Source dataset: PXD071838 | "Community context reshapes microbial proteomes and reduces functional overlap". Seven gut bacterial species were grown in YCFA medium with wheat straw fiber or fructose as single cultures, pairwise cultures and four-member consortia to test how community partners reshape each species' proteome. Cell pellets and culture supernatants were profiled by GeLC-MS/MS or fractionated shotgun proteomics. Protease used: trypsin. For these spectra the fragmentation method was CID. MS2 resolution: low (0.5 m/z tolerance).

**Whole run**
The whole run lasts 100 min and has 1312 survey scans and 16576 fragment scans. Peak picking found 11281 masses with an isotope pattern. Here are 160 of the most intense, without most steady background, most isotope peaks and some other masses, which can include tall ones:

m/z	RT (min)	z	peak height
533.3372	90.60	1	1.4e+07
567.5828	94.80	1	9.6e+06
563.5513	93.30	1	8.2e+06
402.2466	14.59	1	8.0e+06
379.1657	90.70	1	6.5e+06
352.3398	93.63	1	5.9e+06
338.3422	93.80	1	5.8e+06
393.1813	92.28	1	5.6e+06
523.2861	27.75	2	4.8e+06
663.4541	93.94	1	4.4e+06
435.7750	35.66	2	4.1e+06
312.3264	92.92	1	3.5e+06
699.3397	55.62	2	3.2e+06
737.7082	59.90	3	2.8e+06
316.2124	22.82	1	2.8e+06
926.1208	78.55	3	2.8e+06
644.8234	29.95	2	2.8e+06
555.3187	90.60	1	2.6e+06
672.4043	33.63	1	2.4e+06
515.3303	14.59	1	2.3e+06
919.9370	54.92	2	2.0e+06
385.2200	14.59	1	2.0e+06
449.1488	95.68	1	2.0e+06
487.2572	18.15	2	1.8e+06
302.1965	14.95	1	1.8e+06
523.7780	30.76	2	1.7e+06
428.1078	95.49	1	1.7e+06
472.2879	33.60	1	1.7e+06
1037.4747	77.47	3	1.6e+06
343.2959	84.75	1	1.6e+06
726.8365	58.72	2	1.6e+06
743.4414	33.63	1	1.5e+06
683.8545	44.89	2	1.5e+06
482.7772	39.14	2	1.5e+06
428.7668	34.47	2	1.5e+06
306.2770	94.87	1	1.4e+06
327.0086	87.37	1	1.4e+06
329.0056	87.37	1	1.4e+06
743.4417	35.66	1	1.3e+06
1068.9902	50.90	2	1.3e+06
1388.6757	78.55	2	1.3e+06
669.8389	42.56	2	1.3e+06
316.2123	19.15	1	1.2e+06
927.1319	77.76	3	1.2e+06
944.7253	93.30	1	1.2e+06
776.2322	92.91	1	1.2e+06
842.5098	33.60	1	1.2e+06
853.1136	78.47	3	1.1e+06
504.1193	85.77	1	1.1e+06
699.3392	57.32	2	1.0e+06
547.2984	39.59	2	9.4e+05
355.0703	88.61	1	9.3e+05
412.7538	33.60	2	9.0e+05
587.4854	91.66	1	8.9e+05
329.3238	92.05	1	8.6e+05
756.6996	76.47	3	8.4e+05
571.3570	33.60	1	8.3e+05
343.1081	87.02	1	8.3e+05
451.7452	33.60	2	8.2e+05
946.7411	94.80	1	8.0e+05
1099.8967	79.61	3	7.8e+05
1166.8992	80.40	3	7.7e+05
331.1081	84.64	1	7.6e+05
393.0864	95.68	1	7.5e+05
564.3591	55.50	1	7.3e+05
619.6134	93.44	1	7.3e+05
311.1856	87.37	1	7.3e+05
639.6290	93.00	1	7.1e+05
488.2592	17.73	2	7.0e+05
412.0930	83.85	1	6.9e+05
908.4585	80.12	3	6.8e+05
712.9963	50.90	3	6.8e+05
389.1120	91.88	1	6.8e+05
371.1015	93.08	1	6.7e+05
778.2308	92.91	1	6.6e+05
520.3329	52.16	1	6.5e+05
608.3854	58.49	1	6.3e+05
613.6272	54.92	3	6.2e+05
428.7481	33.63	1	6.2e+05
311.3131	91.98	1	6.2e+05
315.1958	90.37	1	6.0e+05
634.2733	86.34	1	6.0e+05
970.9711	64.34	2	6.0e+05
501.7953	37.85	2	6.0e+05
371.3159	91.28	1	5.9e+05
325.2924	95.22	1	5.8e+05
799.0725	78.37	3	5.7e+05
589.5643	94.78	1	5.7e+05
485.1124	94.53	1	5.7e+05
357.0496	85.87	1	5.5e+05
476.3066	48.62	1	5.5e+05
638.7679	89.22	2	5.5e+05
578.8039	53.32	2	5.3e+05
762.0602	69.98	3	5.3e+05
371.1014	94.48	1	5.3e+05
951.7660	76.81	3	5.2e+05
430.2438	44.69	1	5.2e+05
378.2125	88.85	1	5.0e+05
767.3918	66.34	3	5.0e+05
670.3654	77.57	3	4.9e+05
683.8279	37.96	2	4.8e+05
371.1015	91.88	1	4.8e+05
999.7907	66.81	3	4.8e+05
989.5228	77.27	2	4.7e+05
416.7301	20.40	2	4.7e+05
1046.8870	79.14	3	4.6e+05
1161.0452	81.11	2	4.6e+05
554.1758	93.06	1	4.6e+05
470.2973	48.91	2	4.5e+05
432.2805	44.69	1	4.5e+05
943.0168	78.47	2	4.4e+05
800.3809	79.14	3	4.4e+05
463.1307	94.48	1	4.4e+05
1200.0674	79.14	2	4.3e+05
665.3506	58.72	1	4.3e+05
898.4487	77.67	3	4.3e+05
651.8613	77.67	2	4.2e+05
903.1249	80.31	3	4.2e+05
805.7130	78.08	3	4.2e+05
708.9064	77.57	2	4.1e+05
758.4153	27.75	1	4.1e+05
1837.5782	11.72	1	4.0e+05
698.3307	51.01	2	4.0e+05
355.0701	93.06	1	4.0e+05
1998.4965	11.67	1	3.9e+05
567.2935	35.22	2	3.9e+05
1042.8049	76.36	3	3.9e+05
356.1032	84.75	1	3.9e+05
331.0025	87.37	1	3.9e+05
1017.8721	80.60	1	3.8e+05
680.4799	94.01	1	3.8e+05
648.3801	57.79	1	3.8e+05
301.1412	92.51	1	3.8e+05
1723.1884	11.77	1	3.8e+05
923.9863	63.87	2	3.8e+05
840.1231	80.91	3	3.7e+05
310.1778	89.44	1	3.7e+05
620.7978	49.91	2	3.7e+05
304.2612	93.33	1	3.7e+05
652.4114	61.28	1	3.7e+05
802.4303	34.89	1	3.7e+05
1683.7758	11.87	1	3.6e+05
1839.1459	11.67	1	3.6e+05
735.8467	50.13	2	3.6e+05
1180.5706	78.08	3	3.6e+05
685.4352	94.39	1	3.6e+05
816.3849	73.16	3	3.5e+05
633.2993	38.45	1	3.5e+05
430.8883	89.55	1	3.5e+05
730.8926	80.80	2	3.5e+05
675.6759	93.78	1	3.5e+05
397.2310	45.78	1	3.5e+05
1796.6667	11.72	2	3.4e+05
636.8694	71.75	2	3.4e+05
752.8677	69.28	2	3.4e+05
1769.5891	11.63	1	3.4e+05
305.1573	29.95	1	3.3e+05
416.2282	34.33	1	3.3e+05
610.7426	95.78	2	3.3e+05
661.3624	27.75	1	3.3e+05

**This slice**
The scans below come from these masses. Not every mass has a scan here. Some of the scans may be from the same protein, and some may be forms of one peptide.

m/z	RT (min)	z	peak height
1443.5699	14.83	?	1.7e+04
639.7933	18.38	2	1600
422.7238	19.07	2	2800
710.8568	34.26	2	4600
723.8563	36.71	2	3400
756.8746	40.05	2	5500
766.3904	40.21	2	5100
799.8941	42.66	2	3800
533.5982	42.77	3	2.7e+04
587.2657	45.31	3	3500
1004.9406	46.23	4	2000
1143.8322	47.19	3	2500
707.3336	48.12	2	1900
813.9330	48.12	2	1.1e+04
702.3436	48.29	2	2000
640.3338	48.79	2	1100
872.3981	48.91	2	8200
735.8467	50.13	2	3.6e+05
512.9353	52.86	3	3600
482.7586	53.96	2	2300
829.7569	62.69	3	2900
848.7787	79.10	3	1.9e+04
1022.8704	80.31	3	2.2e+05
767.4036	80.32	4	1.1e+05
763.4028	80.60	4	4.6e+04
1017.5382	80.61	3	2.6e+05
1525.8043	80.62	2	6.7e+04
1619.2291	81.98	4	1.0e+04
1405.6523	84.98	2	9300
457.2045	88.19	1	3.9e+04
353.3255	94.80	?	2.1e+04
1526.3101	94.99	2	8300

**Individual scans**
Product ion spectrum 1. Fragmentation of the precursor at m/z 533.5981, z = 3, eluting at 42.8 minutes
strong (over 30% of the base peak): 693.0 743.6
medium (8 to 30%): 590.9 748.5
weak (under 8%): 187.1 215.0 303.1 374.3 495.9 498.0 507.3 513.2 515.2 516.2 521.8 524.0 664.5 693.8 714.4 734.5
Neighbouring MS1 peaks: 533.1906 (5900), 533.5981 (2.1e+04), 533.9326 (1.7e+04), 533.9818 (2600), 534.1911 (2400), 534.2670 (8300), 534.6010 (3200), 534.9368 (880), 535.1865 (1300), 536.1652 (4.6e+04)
Top hit: ITGFGEAQFTEDRK [strong, 90%]
From: Uncharacterized protein (SAMN02745229_01871, A0A1M5Z016, Butyrivibrio fibrisolvens)
Peak identities: b2 (215.0); y10(2+) (590.9); y11(2+) (664.5); y12(2+) (693.0); y13-18(2+) (734.5); y13(2+) (743.6)

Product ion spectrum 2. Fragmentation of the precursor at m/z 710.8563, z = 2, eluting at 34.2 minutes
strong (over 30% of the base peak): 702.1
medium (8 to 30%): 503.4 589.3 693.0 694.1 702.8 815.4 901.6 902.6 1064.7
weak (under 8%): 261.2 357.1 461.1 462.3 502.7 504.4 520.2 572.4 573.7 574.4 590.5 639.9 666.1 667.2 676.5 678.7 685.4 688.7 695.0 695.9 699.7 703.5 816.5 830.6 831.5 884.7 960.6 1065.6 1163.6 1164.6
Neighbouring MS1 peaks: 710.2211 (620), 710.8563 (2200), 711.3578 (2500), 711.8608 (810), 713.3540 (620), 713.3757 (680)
Top hit: QEVYAQIQAENK [very strong, 99%]
From: Translational regulator CsrA (csrA, A0A1M5ZX68, Butyrivibrio fibrisolvens)
Peak identities: y2 (261.2); b3 (357.1); y4 (461.1); b4-17 (503.4); b4-17+i (504.4); b4 (520.2); y5-17 (572.4); b5-17 (574.4); y5 (589.3); y6-17 (685.4); precursor-18(2+) (702.1); b7-17 (815.4); b7-17+i (816.5); y7 (830.6); y7+i (831.5); y8 (901.6); b8 (960.6); y9 (1064.7); y9+i (1065.6); y10 (1163.6)

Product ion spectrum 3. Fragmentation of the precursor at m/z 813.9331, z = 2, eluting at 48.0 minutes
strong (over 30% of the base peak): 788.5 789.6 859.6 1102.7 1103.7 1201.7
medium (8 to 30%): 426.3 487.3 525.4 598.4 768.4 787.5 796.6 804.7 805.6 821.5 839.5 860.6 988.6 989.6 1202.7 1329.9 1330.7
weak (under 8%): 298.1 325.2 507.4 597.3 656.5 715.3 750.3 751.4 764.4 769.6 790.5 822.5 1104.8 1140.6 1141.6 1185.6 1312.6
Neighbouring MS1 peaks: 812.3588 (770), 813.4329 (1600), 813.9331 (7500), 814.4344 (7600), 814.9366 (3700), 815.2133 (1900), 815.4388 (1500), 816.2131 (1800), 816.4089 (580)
Top hit: TPVQVNEAPGFVVNR [very strong, 99%]
From: 3-hydroxybutyryl-CoA dehydrogenase (SAMN02745229_03521, A0A1M6DHA0, Butyrivibrio fibrisolvens)
Peak identities: b3 (298.1); b4 (426.3); y4 (487.3); b5-18 (507.4); b5 (525.4); y12-18(2+) (656.5); b7 (768.4); b7+i (769.6); y7 (788.5); y7+i (789.6); b8-18 (821.5); b8 (839.5); y8 (859.6); y8+i (860.6); y9 (988.6); y9+i (989.6); y10 (1102.7); y10+i (1103.7); b11 (1140.6); y11 (1201.7); y11+i (1202.7); y12-17 (1312.6); y12 (1329.9); y12+i (1330.7)

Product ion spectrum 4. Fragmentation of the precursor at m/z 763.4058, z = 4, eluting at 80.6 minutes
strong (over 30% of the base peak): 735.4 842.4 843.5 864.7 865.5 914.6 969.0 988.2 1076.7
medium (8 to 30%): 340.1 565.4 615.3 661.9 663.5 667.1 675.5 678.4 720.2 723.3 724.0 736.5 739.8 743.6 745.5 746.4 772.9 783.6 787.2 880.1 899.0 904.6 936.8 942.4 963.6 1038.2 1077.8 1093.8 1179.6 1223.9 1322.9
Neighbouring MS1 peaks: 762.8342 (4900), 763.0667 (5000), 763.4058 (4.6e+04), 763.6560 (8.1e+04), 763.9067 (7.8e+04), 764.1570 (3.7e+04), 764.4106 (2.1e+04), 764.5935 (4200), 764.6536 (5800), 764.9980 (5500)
Top hit: ILIPLINEGIFVYSEGISDIEGIDTAMK [very strong, 99%]
From: 3-hydroxybutyryl-CoA dehydrogenase (SAMN02745229_03521, A0A1M6DHA0, Butyrivibrio fibrisolvens)
Peak identities: y5 (565.4); b6 (663.5); y13(2+) (675.5); y6 (678.4); y7 (735.4); y7+i (736.5); y14(2+) (739.8); b13(2+) (743.6); y15(2+) (783.6); b14(2+) (787.2); b15-18(2+) (842.4); y16(2+) or y8 (864.7); b16(2+) (880.1); y17(2+) (914.6); b17(2+) (936.8); b9 (963.6); y18(2+) (988.2); b10 (1076.7); b10+i (1077.8); y11 (1179.6); b11 (1223.9); b12 (1322.9)

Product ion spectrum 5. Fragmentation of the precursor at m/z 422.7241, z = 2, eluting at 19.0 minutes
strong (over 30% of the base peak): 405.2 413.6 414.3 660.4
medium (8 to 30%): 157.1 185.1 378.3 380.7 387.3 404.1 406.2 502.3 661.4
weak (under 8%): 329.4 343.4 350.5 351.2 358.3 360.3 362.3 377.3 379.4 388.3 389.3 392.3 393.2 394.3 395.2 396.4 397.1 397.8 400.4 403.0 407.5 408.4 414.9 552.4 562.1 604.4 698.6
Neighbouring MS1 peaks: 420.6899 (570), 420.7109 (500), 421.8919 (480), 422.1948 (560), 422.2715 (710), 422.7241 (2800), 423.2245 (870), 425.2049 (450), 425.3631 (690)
Top hit: ALGTPEEK [strong, 95%]
From: Putative aldouronate transport system permease protein (SAMN02745229_00291, A0A1M5QE17, Butyrivibrio fibrisolvens)
Peak identities: a2 (157.1); b2 (185.1); y7-18(2+) (378.3); y7(2+) or y3-18 (387.3); y3 (405.2); y3+i (406.2); precursor-18(2+) (413.6); y4 (502.3); y6 (660.4); y6+i (661.4)

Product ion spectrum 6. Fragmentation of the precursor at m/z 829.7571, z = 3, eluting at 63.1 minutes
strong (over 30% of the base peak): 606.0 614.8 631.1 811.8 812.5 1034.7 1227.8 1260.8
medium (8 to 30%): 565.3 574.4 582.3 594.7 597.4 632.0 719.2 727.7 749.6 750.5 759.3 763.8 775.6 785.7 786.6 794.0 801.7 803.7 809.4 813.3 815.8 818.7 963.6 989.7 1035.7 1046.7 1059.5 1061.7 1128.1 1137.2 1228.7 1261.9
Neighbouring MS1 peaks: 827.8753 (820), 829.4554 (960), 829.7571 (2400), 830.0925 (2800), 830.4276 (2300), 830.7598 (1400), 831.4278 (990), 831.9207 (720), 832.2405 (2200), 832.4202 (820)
Top hit: FLHTLENM[Oxidation]GPAPEPNLTVLYSK [strong, 90%]
From: Formate acetyltransferase (SAMN02745229_02783, A0A1M5ZWD1, Butyrivibrio fibrisolvens)
Peak identities: b11(2+) (614.8); y11(2+) (631.1); b13(2+) (727.7); b18(2+) (989.7); y9 (1034.7); y9+i (1035.7); b9 (1059.5); b20(2+) (1128.1); b11 (1227.8); b11+i (1228.7); y11 (1260.8); y11+i (1261.9)

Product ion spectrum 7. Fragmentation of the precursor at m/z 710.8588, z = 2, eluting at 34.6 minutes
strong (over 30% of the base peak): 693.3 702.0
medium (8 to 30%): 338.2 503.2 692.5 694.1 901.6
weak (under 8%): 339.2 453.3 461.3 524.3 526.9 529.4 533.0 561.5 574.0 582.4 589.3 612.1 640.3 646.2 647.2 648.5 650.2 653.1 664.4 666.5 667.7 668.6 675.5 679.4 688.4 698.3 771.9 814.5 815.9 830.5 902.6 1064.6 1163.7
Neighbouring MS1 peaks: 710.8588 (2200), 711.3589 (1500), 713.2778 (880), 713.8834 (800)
Same precursor as scan 2 and at about the same time. The peaks in common include scan 2's y4, y5, y7, y8, y9 and y10.
Top hit: QEVYAQIQAENK [very strong, 99%]
From: Translational regulator CsrA (csrA, A0A1M5ZX68, Butyrivibrio fibrisolvens)
Peak identities: y4 (461.3); b4-17 (503.2); y9(2+) (533.0); y10(2+) (582.4); y5 (589.3); precursor-18(2+) (702.0); b7-18 (814.5); y7 (830.5); y8 (901.6); y8+i (902.6); y9 (1064.6); y10 (1163.7)

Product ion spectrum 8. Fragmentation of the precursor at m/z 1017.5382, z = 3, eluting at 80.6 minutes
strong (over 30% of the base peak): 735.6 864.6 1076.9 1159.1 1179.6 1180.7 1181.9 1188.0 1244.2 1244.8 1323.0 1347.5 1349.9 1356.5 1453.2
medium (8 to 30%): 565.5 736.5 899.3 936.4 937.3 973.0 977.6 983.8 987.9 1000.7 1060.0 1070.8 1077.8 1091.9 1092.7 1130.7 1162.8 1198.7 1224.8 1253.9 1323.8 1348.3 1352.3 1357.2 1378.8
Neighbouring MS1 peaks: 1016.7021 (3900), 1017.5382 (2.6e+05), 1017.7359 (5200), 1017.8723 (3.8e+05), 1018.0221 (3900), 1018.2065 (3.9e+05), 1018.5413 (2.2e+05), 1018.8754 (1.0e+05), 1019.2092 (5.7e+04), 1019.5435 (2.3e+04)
Same neutral mass as scan 4, in a different charge state and at about the same time. Recurring here: that scan's b10, b12, y5, y7 and y11.
Top hit: ILIPLINEGIFVYSEGISDIEGIDTAMK [strong, 90%]
From: 3-hydroxybutyryl-CoA dehydrogenase (SAMN02745229_03521, A0A1M6DHA0, Butyrivibrio fibrisolvens)
Peak identities: y5 (565.5); y7 (735.6); y7+i (736.5); y8 (864.6); y9 (977.6); b10 (1076.9); b10+i (1077.8); y10 (1092.7); b21(2+) (1159.1); y11 (1179.6); b23(2+) (1244.2); b12 (1323.0); b12+i (1323.8); y13 (1349.9); y25(2+) (1356.5); b27(2+) (1453.2)

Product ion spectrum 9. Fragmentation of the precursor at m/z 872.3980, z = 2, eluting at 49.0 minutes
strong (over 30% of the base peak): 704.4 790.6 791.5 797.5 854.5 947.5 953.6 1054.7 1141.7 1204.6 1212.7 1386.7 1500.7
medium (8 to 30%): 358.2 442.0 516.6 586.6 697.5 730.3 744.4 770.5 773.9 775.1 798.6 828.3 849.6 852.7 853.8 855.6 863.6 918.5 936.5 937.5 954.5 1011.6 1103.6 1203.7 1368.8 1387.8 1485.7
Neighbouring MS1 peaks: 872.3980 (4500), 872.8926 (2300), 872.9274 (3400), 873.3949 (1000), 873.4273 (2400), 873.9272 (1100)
Top hit: MAEEAASTYGFEVNPK [very strong, 99%]
From: Formate acetyltransferase (SAMN02745229_02783, A0A1M5ZWD1, Butyrivibrio fibrisolvens)
Peak identities: y3 (358.2); y5 (586.6); y7 (790.6); precursor-18(2+) (863.6); b9-18 or y8-17 (936.5); y8 (953.6); b10 (1011.6); y9 (1054.7); y10 (1141.7); y11 (1212.7); b13-18 (1368.8); b13 (1386.7); b13+i (1387.8); b14 (1500.7)

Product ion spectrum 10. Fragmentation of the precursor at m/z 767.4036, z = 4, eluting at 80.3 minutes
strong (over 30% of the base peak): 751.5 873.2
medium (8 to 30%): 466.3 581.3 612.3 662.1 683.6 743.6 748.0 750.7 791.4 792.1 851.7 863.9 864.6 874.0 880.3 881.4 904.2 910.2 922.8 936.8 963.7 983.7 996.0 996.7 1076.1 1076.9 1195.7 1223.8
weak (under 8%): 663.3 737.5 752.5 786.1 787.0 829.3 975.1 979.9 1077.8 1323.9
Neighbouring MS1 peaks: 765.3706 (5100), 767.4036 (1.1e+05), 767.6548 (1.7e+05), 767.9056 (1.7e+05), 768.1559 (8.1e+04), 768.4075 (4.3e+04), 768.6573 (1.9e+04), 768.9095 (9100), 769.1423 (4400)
Compared with scan 4, the neutral mass is about 15.99 Da heavier. The peaks in common include scan 4's b9, b10, b11, b13(2+) and b17(2+). Moved by the same mass, divided by the ion's charge: that scan's y5 to 581.3, y7 to 751.5, y13(2+) to 683.6, y14(2+) to 748.0, y15(2+) to 791.4.
Top hit: ILIPLINEGIFVYSEGISDIEGIDTAM[Oxidation]K [strong, 90%]
From: 3-hydroxybutyryl-CoA dehydrogenase (SAMN02745229_03521, A0A1M6DHA0, Butyrivibrio fibrisolvens)
Peak identities: y4 (466.3); y5 (581.3); b12(2+) (662.1); y13(2+) (683.6); b13(2+) (743.6); y14(2+) (748.0); y7 (751.5); y7+i (752.5); y15(2+) (791.4); b15(2+) (851.7); y16(2+) (873.2); y17(2+) (922.8); b17(2+) (936.8); b9 (963.7); y18(2+) (996.0); b10 (1076.9); b10+i (1077.8); y11 or a11 (1195.7); b11 (1223.8)

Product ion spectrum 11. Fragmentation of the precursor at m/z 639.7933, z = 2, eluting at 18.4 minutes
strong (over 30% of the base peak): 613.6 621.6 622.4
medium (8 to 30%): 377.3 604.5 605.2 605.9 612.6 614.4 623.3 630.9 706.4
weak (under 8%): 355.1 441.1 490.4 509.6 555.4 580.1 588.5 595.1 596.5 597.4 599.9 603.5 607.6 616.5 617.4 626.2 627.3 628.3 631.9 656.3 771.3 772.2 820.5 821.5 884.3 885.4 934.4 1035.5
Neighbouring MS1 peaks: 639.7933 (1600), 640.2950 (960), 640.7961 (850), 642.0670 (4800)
Top hit: ENTNNTDITEK [very strong, 99%]
From: histidine kinase (SAMN02745229_00570, A0A1M5TEM0, Butyrivibrio fibrisolvens)
Peak identities: y3 (377.3); b4-18 (441.1); y4 (490.4); b5-18 (555.4); y5 (605.2); precursor-18(2+) (630.9); b6-18 (656.3); y6 (706.4); b7-18 (771.3); y7 (820.5); y7+i (821.5); y8 (934.4); y9 (1035.5)

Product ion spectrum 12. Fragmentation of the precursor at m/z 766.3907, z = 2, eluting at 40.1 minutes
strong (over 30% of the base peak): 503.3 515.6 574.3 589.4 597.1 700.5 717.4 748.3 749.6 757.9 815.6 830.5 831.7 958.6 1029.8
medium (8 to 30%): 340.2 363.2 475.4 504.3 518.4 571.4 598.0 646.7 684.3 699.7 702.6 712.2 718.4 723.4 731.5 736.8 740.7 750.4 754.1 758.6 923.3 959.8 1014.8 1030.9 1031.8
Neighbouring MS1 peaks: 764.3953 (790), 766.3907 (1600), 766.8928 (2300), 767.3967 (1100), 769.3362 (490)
Top hit: [Gln->pyro-Glu]-QEVYAQIQAENKK [very strong, 99%]
From: Translational regulator CsrA (csrA, A0A1M5ZX68, Butyrivibrio fibrisolvens)
Peak identities: b3 (340.2); a4 (475.4); b4 (503.3); b4+i (504.3); y9(2+) (515.6); y4 (518.4); y5-18 (571.4); b5 (574.3); y5 (589.4); y10(2+) (597.1); y11(2+) (646.7); b6-18 (684.3); y6 (717.4); y6+i (718.4); b7 (815.6); y7 (830.5); y7+i (831.7); y8 (958.6); y8+i (959.8); y9 (1029.8); y9+i (1030.9)

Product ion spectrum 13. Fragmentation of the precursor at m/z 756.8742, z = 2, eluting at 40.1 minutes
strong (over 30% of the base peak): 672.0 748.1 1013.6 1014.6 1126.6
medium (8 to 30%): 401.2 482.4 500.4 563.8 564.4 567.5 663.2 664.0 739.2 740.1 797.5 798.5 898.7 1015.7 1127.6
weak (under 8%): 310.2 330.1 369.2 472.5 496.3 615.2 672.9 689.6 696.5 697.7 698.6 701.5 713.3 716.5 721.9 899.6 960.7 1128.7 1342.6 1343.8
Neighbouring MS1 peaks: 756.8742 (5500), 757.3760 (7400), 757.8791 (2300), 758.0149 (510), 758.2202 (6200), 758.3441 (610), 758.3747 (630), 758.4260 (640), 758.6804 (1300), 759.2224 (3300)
Top hit: none found

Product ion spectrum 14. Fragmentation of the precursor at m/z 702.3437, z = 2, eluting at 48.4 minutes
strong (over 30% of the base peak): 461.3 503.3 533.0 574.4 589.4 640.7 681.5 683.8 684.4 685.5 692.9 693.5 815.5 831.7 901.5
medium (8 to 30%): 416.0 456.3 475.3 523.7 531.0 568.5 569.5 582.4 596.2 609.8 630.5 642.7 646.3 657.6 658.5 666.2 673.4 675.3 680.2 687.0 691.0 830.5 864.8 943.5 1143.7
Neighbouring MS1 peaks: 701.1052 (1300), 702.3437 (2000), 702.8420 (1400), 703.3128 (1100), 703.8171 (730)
Against scan 2, the neutral mass is about 17.03 Da lighter. Shared peaks include scan 2's y4, y5, y7 and y8. Shifted by that mass: that scan's b4 to 503.3, b8 to 943.5.
Top hit: [Gln->pyro-Glu]-QEVYAQIQAENK [very strong, 99%]
From: Translational regulator CsrA (csrA, A0A1M5ZX68, Butyrivibrio fibrisolvens)
Peak identities: y7(2+) (416.0); y4 (461.3); a4 (475.3); b4 (503.3); y9(2+) (533.0); b5 (574.4); y10(2+) (582.4); y5 (589.4); b6-18 (684.4); b6-18+i (685.5); precursor-18(2+) (692.9); b7 (815.5); y7 (830.5); y8 (901.5); b8 (943.5); b10 (1143.7)

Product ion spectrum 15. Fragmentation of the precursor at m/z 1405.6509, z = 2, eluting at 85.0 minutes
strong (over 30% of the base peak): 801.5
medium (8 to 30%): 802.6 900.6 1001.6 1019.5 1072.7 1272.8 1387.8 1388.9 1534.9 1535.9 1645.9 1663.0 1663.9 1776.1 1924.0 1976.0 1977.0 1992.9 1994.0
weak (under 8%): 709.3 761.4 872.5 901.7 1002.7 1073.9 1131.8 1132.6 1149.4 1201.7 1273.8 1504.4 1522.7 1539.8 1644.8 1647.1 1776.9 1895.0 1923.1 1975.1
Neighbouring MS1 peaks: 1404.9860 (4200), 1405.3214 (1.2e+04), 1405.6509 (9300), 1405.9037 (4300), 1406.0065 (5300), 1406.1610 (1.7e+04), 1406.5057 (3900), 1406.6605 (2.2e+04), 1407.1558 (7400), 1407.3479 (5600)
Top hit: no confident match

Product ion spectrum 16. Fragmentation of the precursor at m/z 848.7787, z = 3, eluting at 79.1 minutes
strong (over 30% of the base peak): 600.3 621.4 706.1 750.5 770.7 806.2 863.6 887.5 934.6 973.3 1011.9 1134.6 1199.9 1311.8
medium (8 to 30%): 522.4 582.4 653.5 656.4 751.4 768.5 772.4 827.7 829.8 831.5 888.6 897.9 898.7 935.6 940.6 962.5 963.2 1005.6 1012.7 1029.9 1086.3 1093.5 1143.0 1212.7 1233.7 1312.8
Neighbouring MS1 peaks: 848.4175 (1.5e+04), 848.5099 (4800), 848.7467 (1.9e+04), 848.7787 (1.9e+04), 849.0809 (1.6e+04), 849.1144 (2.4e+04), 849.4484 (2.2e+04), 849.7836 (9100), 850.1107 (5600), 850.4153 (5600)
Top hit: TGLNTIATDPDLVVEAALEVM[Oxidation]DIK [very strong, 99%]
From: 3-hydroxybutyryl-CoA dehydrogenase (SAMN02745229_03521, A0A1M6DHA0, Butyrivibrio fibrisolvens)
Peak identities: y4 (522.4); b6-18 (582.4); b6 (600.3); y5 (621.4); b7-18 (653.5); b13(2+) (656.4); b14(2+) (706.1); y6 (750.5); y6+i (751.4); b15(2+) (770.7); b16(2+) (806.2); y15(2+) (829.8); y7 (863.6); b9 (887.5); b9+i (888.6); b18(2+) (897.9); y8 (934.6); y8+i (935.6); b19(2+) (962.5); y18(2+) (973.3); y9 (1005.6); b20(2+) (1011.9); y19(2+) (1029.9); y10 (1134.6); b22(2+) (1143.0); b23(2+) (1199.9); b12 (1212.7); y11 (1233.7); b13 (1311.8); b13+i (1312.8)

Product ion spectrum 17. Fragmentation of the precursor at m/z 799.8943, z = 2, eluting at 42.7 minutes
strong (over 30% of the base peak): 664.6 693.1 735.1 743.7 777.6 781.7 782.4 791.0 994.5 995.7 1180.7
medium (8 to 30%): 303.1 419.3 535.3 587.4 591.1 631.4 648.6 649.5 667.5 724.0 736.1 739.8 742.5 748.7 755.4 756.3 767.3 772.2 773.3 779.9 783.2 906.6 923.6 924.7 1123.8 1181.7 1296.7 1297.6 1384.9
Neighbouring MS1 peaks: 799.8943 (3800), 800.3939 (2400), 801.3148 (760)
Same neutral mass as scan 1, at another charge and at about the same time. Recurring here: that scan's y10(2+), y11(2+), y12(2+) and y13(2+).
Top hit: ITGFGEAQFTEDRK [very strong, 99%]
From: Uncharacterized protein (SAMN02745229_01871, A0A1M5Z016, Butyrivibrio fibrisolvens)
Peak identities: y2 (303.1); b4 (419.3); b6-18 (587.4); y10(2+) (591.1); y5-17 (631.4); y5 (648.6); y11(2+) (664.6); y12(2+) (693.1); y13(2+) (743.7); y6-18 (777.6); precursor-18(2+) (791.0); y7-17 (906.6); y7 (923.6); y8 (994.5); y8+i (995.7); y9 (1123.8); y10 (1180.7); b12 (1296.7); y12 (1384.9)

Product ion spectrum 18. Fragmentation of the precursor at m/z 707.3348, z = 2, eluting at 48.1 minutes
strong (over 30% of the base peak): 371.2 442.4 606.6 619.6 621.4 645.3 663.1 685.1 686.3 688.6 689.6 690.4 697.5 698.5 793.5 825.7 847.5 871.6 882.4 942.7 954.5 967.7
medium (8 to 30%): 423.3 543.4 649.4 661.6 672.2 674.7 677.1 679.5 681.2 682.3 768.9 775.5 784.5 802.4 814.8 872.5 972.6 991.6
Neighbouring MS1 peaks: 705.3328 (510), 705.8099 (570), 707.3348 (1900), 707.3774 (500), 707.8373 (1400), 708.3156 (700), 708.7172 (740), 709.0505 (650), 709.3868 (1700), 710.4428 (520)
Top hit: unknown

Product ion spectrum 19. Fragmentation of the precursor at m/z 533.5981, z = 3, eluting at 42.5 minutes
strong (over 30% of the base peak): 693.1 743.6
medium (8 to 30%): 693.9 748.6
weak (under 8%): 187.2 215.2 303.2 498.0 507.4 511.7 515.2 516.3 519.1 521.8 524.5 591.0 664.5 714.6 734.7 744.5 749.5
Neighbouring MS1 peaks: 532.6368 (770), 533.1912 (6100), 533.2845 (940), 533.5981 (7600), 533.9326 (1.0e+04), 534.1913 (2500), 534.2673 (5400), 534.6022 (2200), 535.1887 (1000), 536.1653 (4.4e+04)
Same precursor as scan 1 and at about the same time. Shared peaks include that scan's b2, y10(2+), y11(2+), y12(2+) and y13(2+).
Top hit: ITGFGEAQFTEDRK [strong, 90%]
From: Uncharacterized protein (SAMN02745229_01871, A0A1M5Z016, Butyrivibrio fibrisolvens)
Peak identities: b2 (215.2); y10(2+) (591.0); y11(2+) (664.5); y12(2+) (693.1); y13(2+) (743.6)

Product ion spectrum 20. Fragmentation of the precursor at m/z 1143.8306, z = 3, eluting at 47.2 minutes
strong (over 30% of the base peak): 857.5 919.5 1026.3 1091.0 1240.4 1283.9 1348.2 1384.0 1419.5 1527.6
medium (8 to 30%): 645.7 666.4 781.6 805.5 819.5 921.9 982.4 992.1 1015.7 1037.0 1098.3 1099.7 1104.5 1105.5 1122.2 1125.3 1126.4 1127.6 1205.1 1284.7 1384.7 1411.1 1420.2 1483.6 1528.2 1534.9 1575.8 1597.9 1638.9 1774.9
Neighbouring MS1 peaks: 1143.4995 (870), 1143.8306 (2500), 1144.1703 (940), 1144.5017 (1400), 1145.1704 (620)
Top hit: NNM[Oxidation]SEAAESAEVEN[Deamidated]VAESQDALSEEDKTSEAK [moderate, 70%]; alternatively NNM[Oxidation]SEAAESAEVENVAESQDALSEEDKTSEAK isolated at M+1 [very weak, 15%]; alternatively other [very weak, 15%]
The extra dalton could be deamidation or an isotope peak.
From: Transcription termination/antitermination protein NusG (nusG, A0A1M5ZRS0, Butyrivibrio fibrisolvens)
Peak identities under the best match: y15(2+) (819.5); y17(2+) (919.5); y19(2+) (1026.3); y20(2+) (1091.0); y10-18 (1105.5); y22(2+) (1205.1); y23(2+) (1240.4); y24(2+) (1283.9); b26(2+) or y26(2+) (1384.0); y27(2+) (1419.5); y29(2+) (1527.6); b30-18(2+) (1597.9)

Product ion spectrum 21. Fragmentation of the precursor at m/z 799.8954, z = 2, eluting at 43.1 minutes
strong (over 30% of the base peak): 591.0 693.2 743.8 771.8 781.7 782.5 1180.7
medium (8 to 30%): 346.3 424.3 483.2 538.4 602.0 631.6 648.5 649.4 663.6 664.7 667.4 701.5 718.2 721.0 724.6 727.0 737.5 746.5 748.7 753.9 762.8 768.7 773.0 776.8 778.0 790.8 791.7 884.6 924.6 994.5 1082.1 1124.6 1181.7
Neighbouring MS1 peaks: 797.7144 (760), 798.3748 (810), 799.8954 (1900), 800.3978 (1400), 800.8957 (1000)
The same precursor as scan 17 and at about the same time. The peaks in common include scan 17's y5, y8, y10, y10(2+), y11(2+), y12(2+) and y13(2+).
Top hit: ITGFGEAQFTEDRK [very strong, 99%]
From: Uncharacterized protein (SAMN02745229_01871, A0A1M5Z016, Butyrivibrio fibrisolvens)
Peak identities: y10(2+) (591.0); y5 (648.5); y11(2+) (664.7); y12(2+) (693.2); b13(2+) (727.0); y13(2+) (743.8); precursor-18(2+) (790.8); y8 (994.5); y10 (1180.7)

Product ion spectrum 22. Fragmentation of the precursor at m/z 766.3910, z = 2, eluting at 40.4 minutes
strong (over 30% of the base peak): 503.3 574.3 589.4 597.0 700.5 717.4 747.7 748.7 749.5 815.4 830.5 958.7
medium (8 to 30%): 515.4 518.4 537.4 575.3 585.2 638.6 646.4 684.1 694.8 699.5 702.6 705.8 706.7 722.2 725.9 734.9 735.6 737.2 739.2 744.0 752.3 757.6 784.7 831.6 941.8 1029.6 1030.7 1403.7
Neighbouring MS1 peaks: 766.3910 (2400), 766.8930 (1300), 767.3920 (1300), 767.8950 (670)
Same precursor as scan 12 and at about the same time. The peaks in common include scan 12's y5, y6, y7, y8, y9, y9(2+), y10(2+) and y11(2+).
Top hit: [Gln->pyro-Glu]-QEVYAQIQAENKK [very strong, 99%]
From: Translational regulator CsrA (csrA, A0A1M5ZX68, Butyrivibrio fibrisolvens)
Peak identities: b4 (503.3); y9(2+) (515.4); y4 (518.4); b5 (574.3); b5+i (575.3); y5 (589.4); y10(2+) (597.0); y11(2+) (646.4); y6-18 (699.5); y6 (717.4); precursor-18(2+) (757.6); b7 (815.4); y7 (830.5); y7+i (831.6); y8 (958.7); y9 (1029.6)

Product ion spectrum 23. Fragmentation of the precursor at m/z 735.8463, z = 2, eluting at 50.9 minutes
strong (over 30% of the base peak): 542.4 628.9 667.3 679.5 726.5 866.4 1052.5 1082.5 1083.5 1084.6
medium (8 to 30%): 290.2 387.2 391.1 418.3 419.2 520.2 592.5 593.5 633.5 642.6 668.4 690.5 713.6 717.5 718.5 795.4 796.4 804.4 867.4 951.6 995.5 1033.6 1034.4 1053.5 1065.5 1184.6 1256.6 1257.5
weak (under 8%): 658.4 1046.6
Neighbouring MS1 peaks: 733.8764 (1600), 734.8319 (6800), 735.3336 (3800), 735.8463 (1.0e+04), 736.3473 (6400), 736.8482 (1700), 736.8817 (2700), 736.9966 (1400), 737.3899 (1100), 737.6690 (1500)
Compared with scan 17, the neutral mass is about 128.10 Da lighter. Moved by the same mass: that scan's y5 to 520.2 (y4 here), y7 to 795.4 (y6 here), y8 to 866.4 (y7 here), y9 to 995.5 (y8 here), y10 to 1052.5 (y9 here).
Top hit: ITGFGEAQFTEDR [very strong, 99%]
From: Uncharacterized protein (SAMN02745229_01871, A0A1M5Z016, Butyrivibrio fibrisolvens)
Peak identities: y2 (290.2); y3 or b4 (419.2); y4 (520.2); y11(2+) (628.9); b7-18 (658.4); y5 (667.3); y5+i (668.4); y12(2+) (679.5); precursor-18(2+) (726.5); y6 (795.4); y6+i (796.4); b8 (804.4); y7 (866.4); y7+i (867.4); b9 (951.6); y8 (995.5); y9-18 or b10-18 (1034.4); y9 (1052.5); y9+i (1053.5); y11 (1256.6); y11+i (1257.5)

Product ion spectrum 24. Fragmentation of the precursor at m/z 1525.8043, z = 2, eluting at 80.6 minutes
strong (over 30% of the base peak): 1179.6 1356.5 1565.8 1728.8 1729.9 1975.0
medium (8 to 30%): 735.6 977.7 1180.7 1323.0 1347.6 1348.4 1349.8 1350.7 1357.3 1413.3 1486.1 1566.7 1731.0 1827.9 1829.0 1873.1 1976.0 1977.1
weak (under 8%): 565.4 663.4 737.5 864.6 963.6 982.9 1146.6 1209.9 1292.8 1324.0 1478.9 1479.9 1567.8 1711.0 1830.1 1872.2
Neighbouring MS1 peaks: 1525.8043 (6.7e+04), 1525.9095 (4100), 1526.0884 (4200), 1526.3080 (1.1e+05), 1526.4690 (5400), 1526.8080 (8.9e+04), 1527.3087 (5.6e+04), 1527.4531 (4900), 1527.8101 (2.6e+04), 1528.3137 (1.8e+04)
The same neutral mass as scan 4, in a different charge state and at about the same time. Shared peaks include that scan's b6, b9, b12, y5, y7 and y11.
Top hit: ILIPLINEGIFVYSEGISDIEGIDTAMK [very strong, 99%]
From: 3-hydroxybutyryl-CoA dehydrogenase (SAMN02745229_03521, A0A1M6DHA0, Butyrivibrio fibrisolvens)
Peak identities: y5 (565.4); b6 (663.4); y7 (735.6); y8 (864.6); b9 (963.6); y9 (977.7); y11 (1179.6); y11+i (1180.7); y12 (1292.8); b12 (1323.0); b12+i (1324.0); y13 (1349.8); y13+i (1350.7); y25(2+) (1356.5); y14 (1478.9); y14+i (1479.9); b13 (1486.1); y15 (1565.8); y15+i (1566.7); y16-18 (1711.0); y16 (1728.8); y16+i (1729.9); y17 (1827.9); y17+i (1829.0); b17 (1872.2); b17+i (1873.1); y18 (1975.0); y18+i (1976.0)

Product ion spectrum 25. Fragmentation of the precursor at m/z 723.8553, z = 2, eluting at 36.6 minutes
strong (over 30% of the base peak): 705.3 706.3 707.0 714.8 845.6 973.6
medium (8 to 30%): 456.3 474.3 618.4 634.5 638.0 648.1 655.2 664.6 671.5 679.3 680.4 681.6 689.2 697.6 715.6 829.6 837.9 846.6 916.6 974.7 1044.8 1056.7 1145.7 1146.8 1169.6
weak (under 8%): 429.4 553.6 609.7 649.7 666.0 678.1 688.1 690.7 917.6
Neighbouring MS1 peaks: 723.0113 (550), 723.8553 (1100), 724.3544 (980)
Top hit: ATETAGANLDELNK [very strong, 99%]
From: Translational regulator CsrA (csrA, A0A1M5ZX68, Butyrivibrio fibrisolvens)
Peak identities: b5-18 (456.3); b5 (474.3); y5 (618.4); y12(2+) (638.0); precursor-18(2+) (714.8); b9 (829.6); y7 (845.6); y7+i (846.6); y8 (916.6); y8+i (917.6); y9 (973.6); y9+i (974.7); y10 (1044.8); b11-17 (1056.7); y11 (1145.7); b12-17 (1169.6)

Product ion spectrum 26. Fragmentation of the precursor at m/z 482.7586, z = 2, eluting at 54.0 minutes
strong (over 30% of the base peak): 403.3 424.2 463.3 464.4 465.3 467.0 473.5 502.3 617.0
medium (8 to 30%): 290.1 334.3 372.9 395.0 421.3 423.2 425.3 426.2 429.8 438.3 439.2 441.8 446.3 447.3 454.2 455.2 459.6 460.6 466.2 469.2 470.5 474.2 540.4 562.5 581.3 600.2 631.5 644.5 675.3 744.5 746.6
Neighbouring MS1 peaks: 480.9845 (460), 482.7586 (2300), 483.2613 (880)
Top hit: GYLEVLDR [very strong, 99%]
From: histidine kinase (SAMN02745229_00570, A0A1M5TEM0, Butyrivibrio fibrisolvens)
Peak identities: y2 (290.1); b3 (334.3); y6(2+) (372.9); y3 (403.3); b4 (463.3); precursor-18(2+) (473.5); y4 (502.3); b5 (562.5); y5 (631.5); y6 (744.5)

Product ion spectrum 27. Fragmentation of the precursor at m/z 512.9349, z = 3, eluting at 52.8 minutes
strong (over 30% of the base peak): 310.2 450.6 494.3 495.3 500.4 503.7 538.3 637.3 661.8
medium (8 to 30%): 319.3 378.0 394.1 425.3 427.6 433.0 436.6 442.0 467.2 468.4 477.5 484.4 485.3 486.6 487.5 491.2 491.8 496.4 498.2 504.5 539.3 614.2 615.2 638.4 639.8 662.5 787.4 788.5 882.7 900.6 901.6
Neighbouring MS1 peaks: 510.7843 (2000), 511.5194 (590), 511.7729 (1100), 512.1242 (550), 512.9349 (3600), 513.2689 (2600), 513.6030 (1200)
Top hit: TIRDEN[Deamidated]GLVIDYK [strong, 95%]
From: Formate acetyltransferase (SAMN02745229_02783, A0A1M5ZWD1, Butyrivibrio fibrisolvens)
Peak identities: y2 (310.2); y5(2+) (319.3); b7(2+) (394.1); y3 (425.3); b8-18(2+) or y11(3+) (442.0); b8(2+) (450.6); b9(2+) (500.4); y4 (538.3); y4+i (539.3); y5 (637.3); y5+i (638.4); y11(2+) (661.8); b7 (787.4); b7+i (788.5); b8 (900.6); b8+i (901.6)

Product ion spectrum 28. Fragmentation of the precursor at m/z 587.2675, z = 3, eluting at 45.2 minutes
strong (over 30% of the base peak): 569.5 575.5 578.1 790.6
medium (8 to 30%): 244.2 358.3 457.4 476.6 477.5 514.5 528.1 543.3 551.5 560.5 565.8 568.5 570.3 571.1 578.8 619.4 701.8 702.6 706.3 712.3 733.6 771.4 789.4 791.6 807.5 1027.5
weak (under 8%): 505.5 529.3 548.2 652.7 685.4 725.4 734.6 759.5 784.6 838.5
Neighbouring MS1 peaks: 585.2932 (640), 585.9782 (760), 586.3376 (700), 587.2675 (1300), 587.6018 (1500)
Relative to scan 9, the neutral mass is about 16.00 Da heavier. Recurring here: that scan's y3 and y7. Shifted by that mass: scan 9's b10 to 1027.5.
Top hit: M[Oxidation]AEEAASTYGFEVNPK [very strong, 99%]
From: Formate acetyltransferase (SAMN02745229_02783, A0A1M5ZWD1, Butyrivibrio fibrisolvens)
Peak identities: y2 (244.2); y3 (358.3); y4 (457.4); b10-18(2+) (505.5); b10(2+) (514.5); y9(2+) (528.1); b5 (548.2); y5-18 (568.5); y5-17 (569.5); b11-18(2+) (578.8); b6 (619.4); b12(2+) (652.7); b13(2+) (701.8); b7 (706.3); y6 (733.6); y6+i (734.6); y14(2+) (771.4); b8-18 (789.4); y7 (790.6); y7+i (791.6); b8 or b15(2+) (807.5); b10 (1027.5)

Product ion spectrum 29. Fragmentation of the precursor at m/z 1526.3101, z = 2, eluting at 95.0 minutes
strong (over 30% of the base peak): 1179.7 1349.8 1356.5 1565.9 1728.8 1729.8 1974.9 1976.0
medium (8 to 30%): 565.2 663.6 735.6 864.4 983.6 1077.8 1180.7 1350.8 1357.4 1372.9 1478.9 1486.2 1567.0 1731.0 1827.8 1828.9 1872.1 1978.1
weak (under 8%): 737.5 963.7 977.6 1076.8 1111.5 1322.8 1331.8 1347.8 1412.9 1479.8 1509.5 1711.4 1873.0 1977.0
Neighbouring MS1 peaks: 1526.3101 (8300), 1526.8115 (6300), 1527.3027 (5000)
Top hit: ILIPLINEGIFVYSEGISDIEGIDTAMK isolated at M+1 [very strong, 99%]
From: 3-hydroxybutyryl-CoA dehydrogenase (SAMN02745229_03521, A0A1M6DHA0, Butyrivibrio fibrisolvens)
Peak identities: y5 (565.2); b6 (663.6); y7 (735.6); y8 (864.4); b9 (963.7); y9 (977.6); b10 (1076.8); y11 (1179.7); y11+i (1180.7); b12 (1322.8); y13-18 (1331.8); y13 (1349.8); y13+i (1350.8); y25(2+) (1356.5); y26(2+) (1412.9); y14 (1478.9); y14+i (1479.8); b13 (1486.2); y15 (1565.9); y15+i (1567.0); y16 (1728.8); y16+i (1729.8); y17 (1827.8); y17+i (1828.9); b17 (1872.1); b17+i (1873.0); y18 (1974.9); y18+i (1976.0)

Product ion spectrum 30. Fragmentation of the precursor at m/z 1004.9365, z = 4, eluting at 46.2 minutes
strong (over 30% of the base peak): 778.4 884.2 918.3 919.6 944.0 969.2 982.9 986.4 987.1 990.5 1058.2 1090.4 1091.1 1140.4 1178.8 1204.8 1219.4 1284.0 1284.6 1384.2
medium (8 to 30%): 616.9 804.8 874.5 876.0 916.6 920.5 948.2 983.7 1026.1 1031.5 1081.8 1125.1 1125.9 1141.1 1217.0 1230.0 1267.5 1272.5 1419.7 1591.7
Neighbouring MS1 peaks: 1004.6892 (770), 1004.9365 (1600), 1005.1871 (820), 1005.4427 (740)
Top hit: AEEEKNNM[Oxidation]SEAAESAEVEN[Deamidated]VAESQDALSEEDKTSEAK isolated at M+1 [moderate, 75%]; alternatively AEEEKNNM[Oxidation]SEAAESAEVENVAESQ[Deamidated]DALSEEDKTSEAK isolated at M+1 [very weak, 10%]; alternatively other [very weak, 15%]
From: Transcription termination/antitermination protein NusG (nusG, A0A1M5ZRS0, Butyrivibrio fibrisolvens)
Peak identities under the best match: y7 (778.4); y16(2+) (884.2); b17(2+) (918.3); y17(2+) (919.6); y18(2+) (969.2); b18(2+) (982.9); b9-18 or b19-18(2+) (1031.5); b20(2+) (1090.4); y20(2+) (1091.1); b21(2+) (1125.9); y21(2+) (1140.4); y22(2+) (1204.8); y34(3+) (1230.0); y24(2+) (1284.6); y26(2+) (1384.2); y27(2+) (1419.7)

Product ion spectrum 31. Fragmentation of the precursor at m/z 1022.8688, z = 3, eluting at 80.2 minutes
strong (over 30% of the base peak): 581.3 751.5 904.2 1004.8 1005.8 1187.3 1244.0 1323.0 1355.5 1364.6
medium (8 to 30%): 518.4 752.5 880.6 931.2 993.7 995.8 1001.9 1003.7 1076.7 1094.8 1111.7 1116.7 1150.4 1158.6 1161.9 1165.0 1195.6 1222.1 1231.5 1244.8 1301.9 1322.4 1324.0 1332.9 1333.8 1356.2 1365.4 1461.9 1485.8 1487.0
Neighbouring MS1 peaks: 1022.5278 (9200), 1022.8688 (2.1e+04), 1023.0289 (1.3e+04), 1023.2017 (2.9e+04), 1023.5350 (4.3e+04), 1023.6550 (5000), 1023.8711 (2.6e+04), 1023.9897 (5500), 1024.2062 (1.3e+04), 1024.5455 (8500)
The same neutral mass as scan 10, at another charge and at about the same time. Recurring here: scan 10's b10, y5 and y7.
Top hit: ILIPLINEGIFVYSEGISDIEGIDTAM[Oxidation]K [strong, 90%]
From: 3-hydroxybutyryl-CoA dehydrogenase (SAMN02745229_03521, A0A1M6DHA0, Butyrivibrio fibrisolvens)
Peak identities: y5 (581.3); y7 (751.5); y7+i (752.5); y8 (880.6); y9 (993.7); b10 (1076.7); b21(2+) (1158.6); b22(2+) (1187.3); y11 (1195.6); b23(2+) (1244.0); b12 (1323.0); b12+i (1324.0); y25(2+) (1364.6); b13 (1485.8); b13+i (1487.0)

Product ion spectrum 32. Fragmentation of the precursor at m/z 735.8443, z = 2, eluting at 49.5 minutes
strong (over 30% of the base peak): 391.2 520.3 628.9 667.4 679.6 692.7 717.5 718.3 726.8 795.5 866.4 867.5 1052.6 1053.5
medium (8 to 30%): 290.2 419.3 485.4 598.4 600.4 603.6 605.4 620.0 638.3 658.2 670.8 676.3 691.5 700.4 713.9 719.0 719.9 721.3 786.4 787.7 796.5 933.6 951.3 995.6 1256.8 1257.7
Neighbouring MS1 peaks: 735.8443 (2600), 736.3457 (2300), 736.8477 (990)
The same precursor as scan 23. The peaks in common include scan 23's y4, y5, y6, y7, y8, y11, y11(2+) and y12(2+).
Top hit: ITGFGEAQFTEDR [very strong, 99%]
From: Uncharacterized protein (SAMN02745229_01871, A0A1M5Z016, Butyrivibrio fibrisolvens)
Peak identities: y2 (290.2); y3 or b4 (419.3); y4 (520.3); y10(2+) (600.4); b6 (605.4); y11-18(2+) (620.0); y11(2+) (628.9); y5 (667.4); y12(2+) (679.6); precursor-18(2+) (726.8); b8-18 (786.4); y6 (795.5); y6+i (796.5); y7 (866.4); y7+i (867.5); b9-18 (933.6); y8 (995.6); y9 or b10 (1052.6); y11 (1256.8); y11+i (1257.7)

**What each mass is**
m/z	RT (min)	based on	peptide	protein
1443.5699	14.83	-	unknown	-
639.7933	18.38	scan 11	ENTNNTDITEK	histidine kinase (A0A1M5TEM0)
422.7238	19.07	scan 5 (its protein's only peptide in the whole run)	ALGTPEEK	Putative aldouronate transport system permease protein (A0A1M5QE17) (rests on one peptide)
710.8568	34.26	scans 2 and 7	QEVYAQIQAENK	csrA
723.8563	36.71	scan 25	ATETAGANLDELNK	csrA
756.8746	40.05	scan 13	unknown	-
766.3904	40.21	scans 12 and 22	[Gln->pyro-Glu]-QEVYAQIQAENKK	csrA
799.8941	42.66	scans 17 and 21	ITGFGEAQFTEDRK	Uncharacterized protein (A0A1M5Z016)
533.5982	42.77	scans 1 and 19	ITGFGEAQFTEDRK	Uncharacterized protein (A0A1M5Z016)
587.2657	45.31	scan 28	M[Oxidation]AEEAASTYGFEVNPK	Formate acetyltransferase (A0A1M5ZWD1)
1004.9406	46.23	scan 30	AEEEKNNM[Oxidation]SEAAESAEVEN[Deamidated]VAESQDALSEEDKTSEAK isolated at M+1 (uncertain)	nusG
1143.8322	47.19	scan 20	NNM[Oxidation]SEAAESAEVEN[Deamidated]VAESQDALSEEDKTSEAK (uncertain)	nusG
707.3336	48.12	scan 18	unknown	-
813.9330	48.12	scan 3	TPVQVNEAPGFVVNR	3-hydroxybutyryl-CoA dehydrogenase (A0A1M6DHA0)
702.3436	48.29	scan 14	[Gln->pyro-Glu]-QEVYAQIQAENK	csrA
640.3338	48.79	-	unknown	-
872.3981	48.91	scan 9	MAEEAASTYGFEVNPK	Formate acetyltransferase (A0A1M5ZWD1)
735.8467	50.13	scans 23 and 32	ITGFGEAQFTEDR	Uncharacterized protein (A0A1M5Z016)
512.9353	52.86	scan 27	TIRDEN[Deamidated]GLVIDYK	Formate acetyltransferase (A0A1M5ZWD1)
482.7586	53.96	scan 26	GYLEVLDR	histidine kinase (A0A1M5TEM0)
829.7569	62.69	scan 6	FLHTLENM[Oxidation]GPAPEPNLTVLYSK	Formate acetyltransferase (A0A1M5ZWD1)
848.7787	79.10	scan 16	TGLNTIATDPDLVVEAALEVM[Oxidation]DIK	3-hydroxybutyryl-CoA dehydrogenase (A0A1M6DHA0)
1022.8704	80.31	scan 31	ILIPLINEGIFVYSEGISDIEGIDTAM[Oxidation]K	3-hydroxybutyryl-CoA dehydrogenase (A0A1M6DHA0)
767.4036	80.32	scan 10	ILIPLINEGIFVYSEGISDIEGIDTAM[Oxidation]K	3-hydroxybutyryl-CoA dehydrogenase (A0A1M6DHA0)
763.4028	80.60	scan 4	ILIPLINEGIFVYSEGISDIEGIDTAMK	3-hydroxybutyryl-CoA dehydrogenase (A0A1M6DHA0)
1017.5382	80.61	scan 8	ILIPLINEGIFVYSEGISDIEGIDTAMK	3-hydroxybutyryl-CoA dehydrogenase (A0A1M6DHA0)
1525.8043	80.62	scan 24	ILIPLINEGIFVYSEGISDIEGIDTAMK	3-hydroxybutyryl-CoA dehydrogenase (A0A1M6DHA0)
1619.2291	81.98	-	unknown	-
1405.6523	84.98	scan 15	unknown	-
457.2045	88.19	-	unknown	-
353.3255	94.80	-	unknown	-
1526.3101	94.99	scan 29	ILIPLINEGIFVYSEGISDIEGIDTAMK isolated at M+1	3-hydroxybutyryl-CoA dehydrogenase (A0A1M6DHA0)

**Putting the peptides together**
- Scans 1, 17, 19, 21, 23 and 32: 2 peptides of Uncharacterized protein (SAMN02745229_01871, A0A1M5Z016, Butyrivibrio fibrisolvens). These scans cover residues 26-39 of its 79 residues.
- Scans 2, 7, 12, 14, 22 and 25: 3 peptides of Translational regulator CsrA (csrA, A0A1M5ZX68, Butyrivibrio fibrisolvens). These scans cover residues 45-71 of its 73 residues.
- Scans 3, 4, 8, 10, 16, 24, 29 and 31: 3 peptides of 3-hydroxybutyryl-CoA dehydrogenase (SAMN02745229_03521, A0A1M6DHA0, Butyrivibrio fibrisolvens). These scans cover residues 72-95 and 175-217 of its 292 residues.
- Scans 6, 9, 27 and 28: 3 peptides of Formate acetyltransferase (SAMN02745229_02783, A0A1M5ZWD1, Butyrivibrio fibrisolvens). These scans cover residues 124-139, 359-380 and 554-566 of its 764 residues.
- Scans 11 and 26: 2 peptides of histidine kinase (SAMN02745229_00570, A0A1M5TEM0, Butyrivibrio fibrisolvens). These scans cover residues 262-272 and 700-707 of its 890 residues.
- Scans 20 and 30: 2 peptides of Transcription termination/antitermination protein NusG (nusG, A0A1M5ZRS0, Butyrivibrio fibrisolvens). These scans cover residues 2-38 of its 206 residues.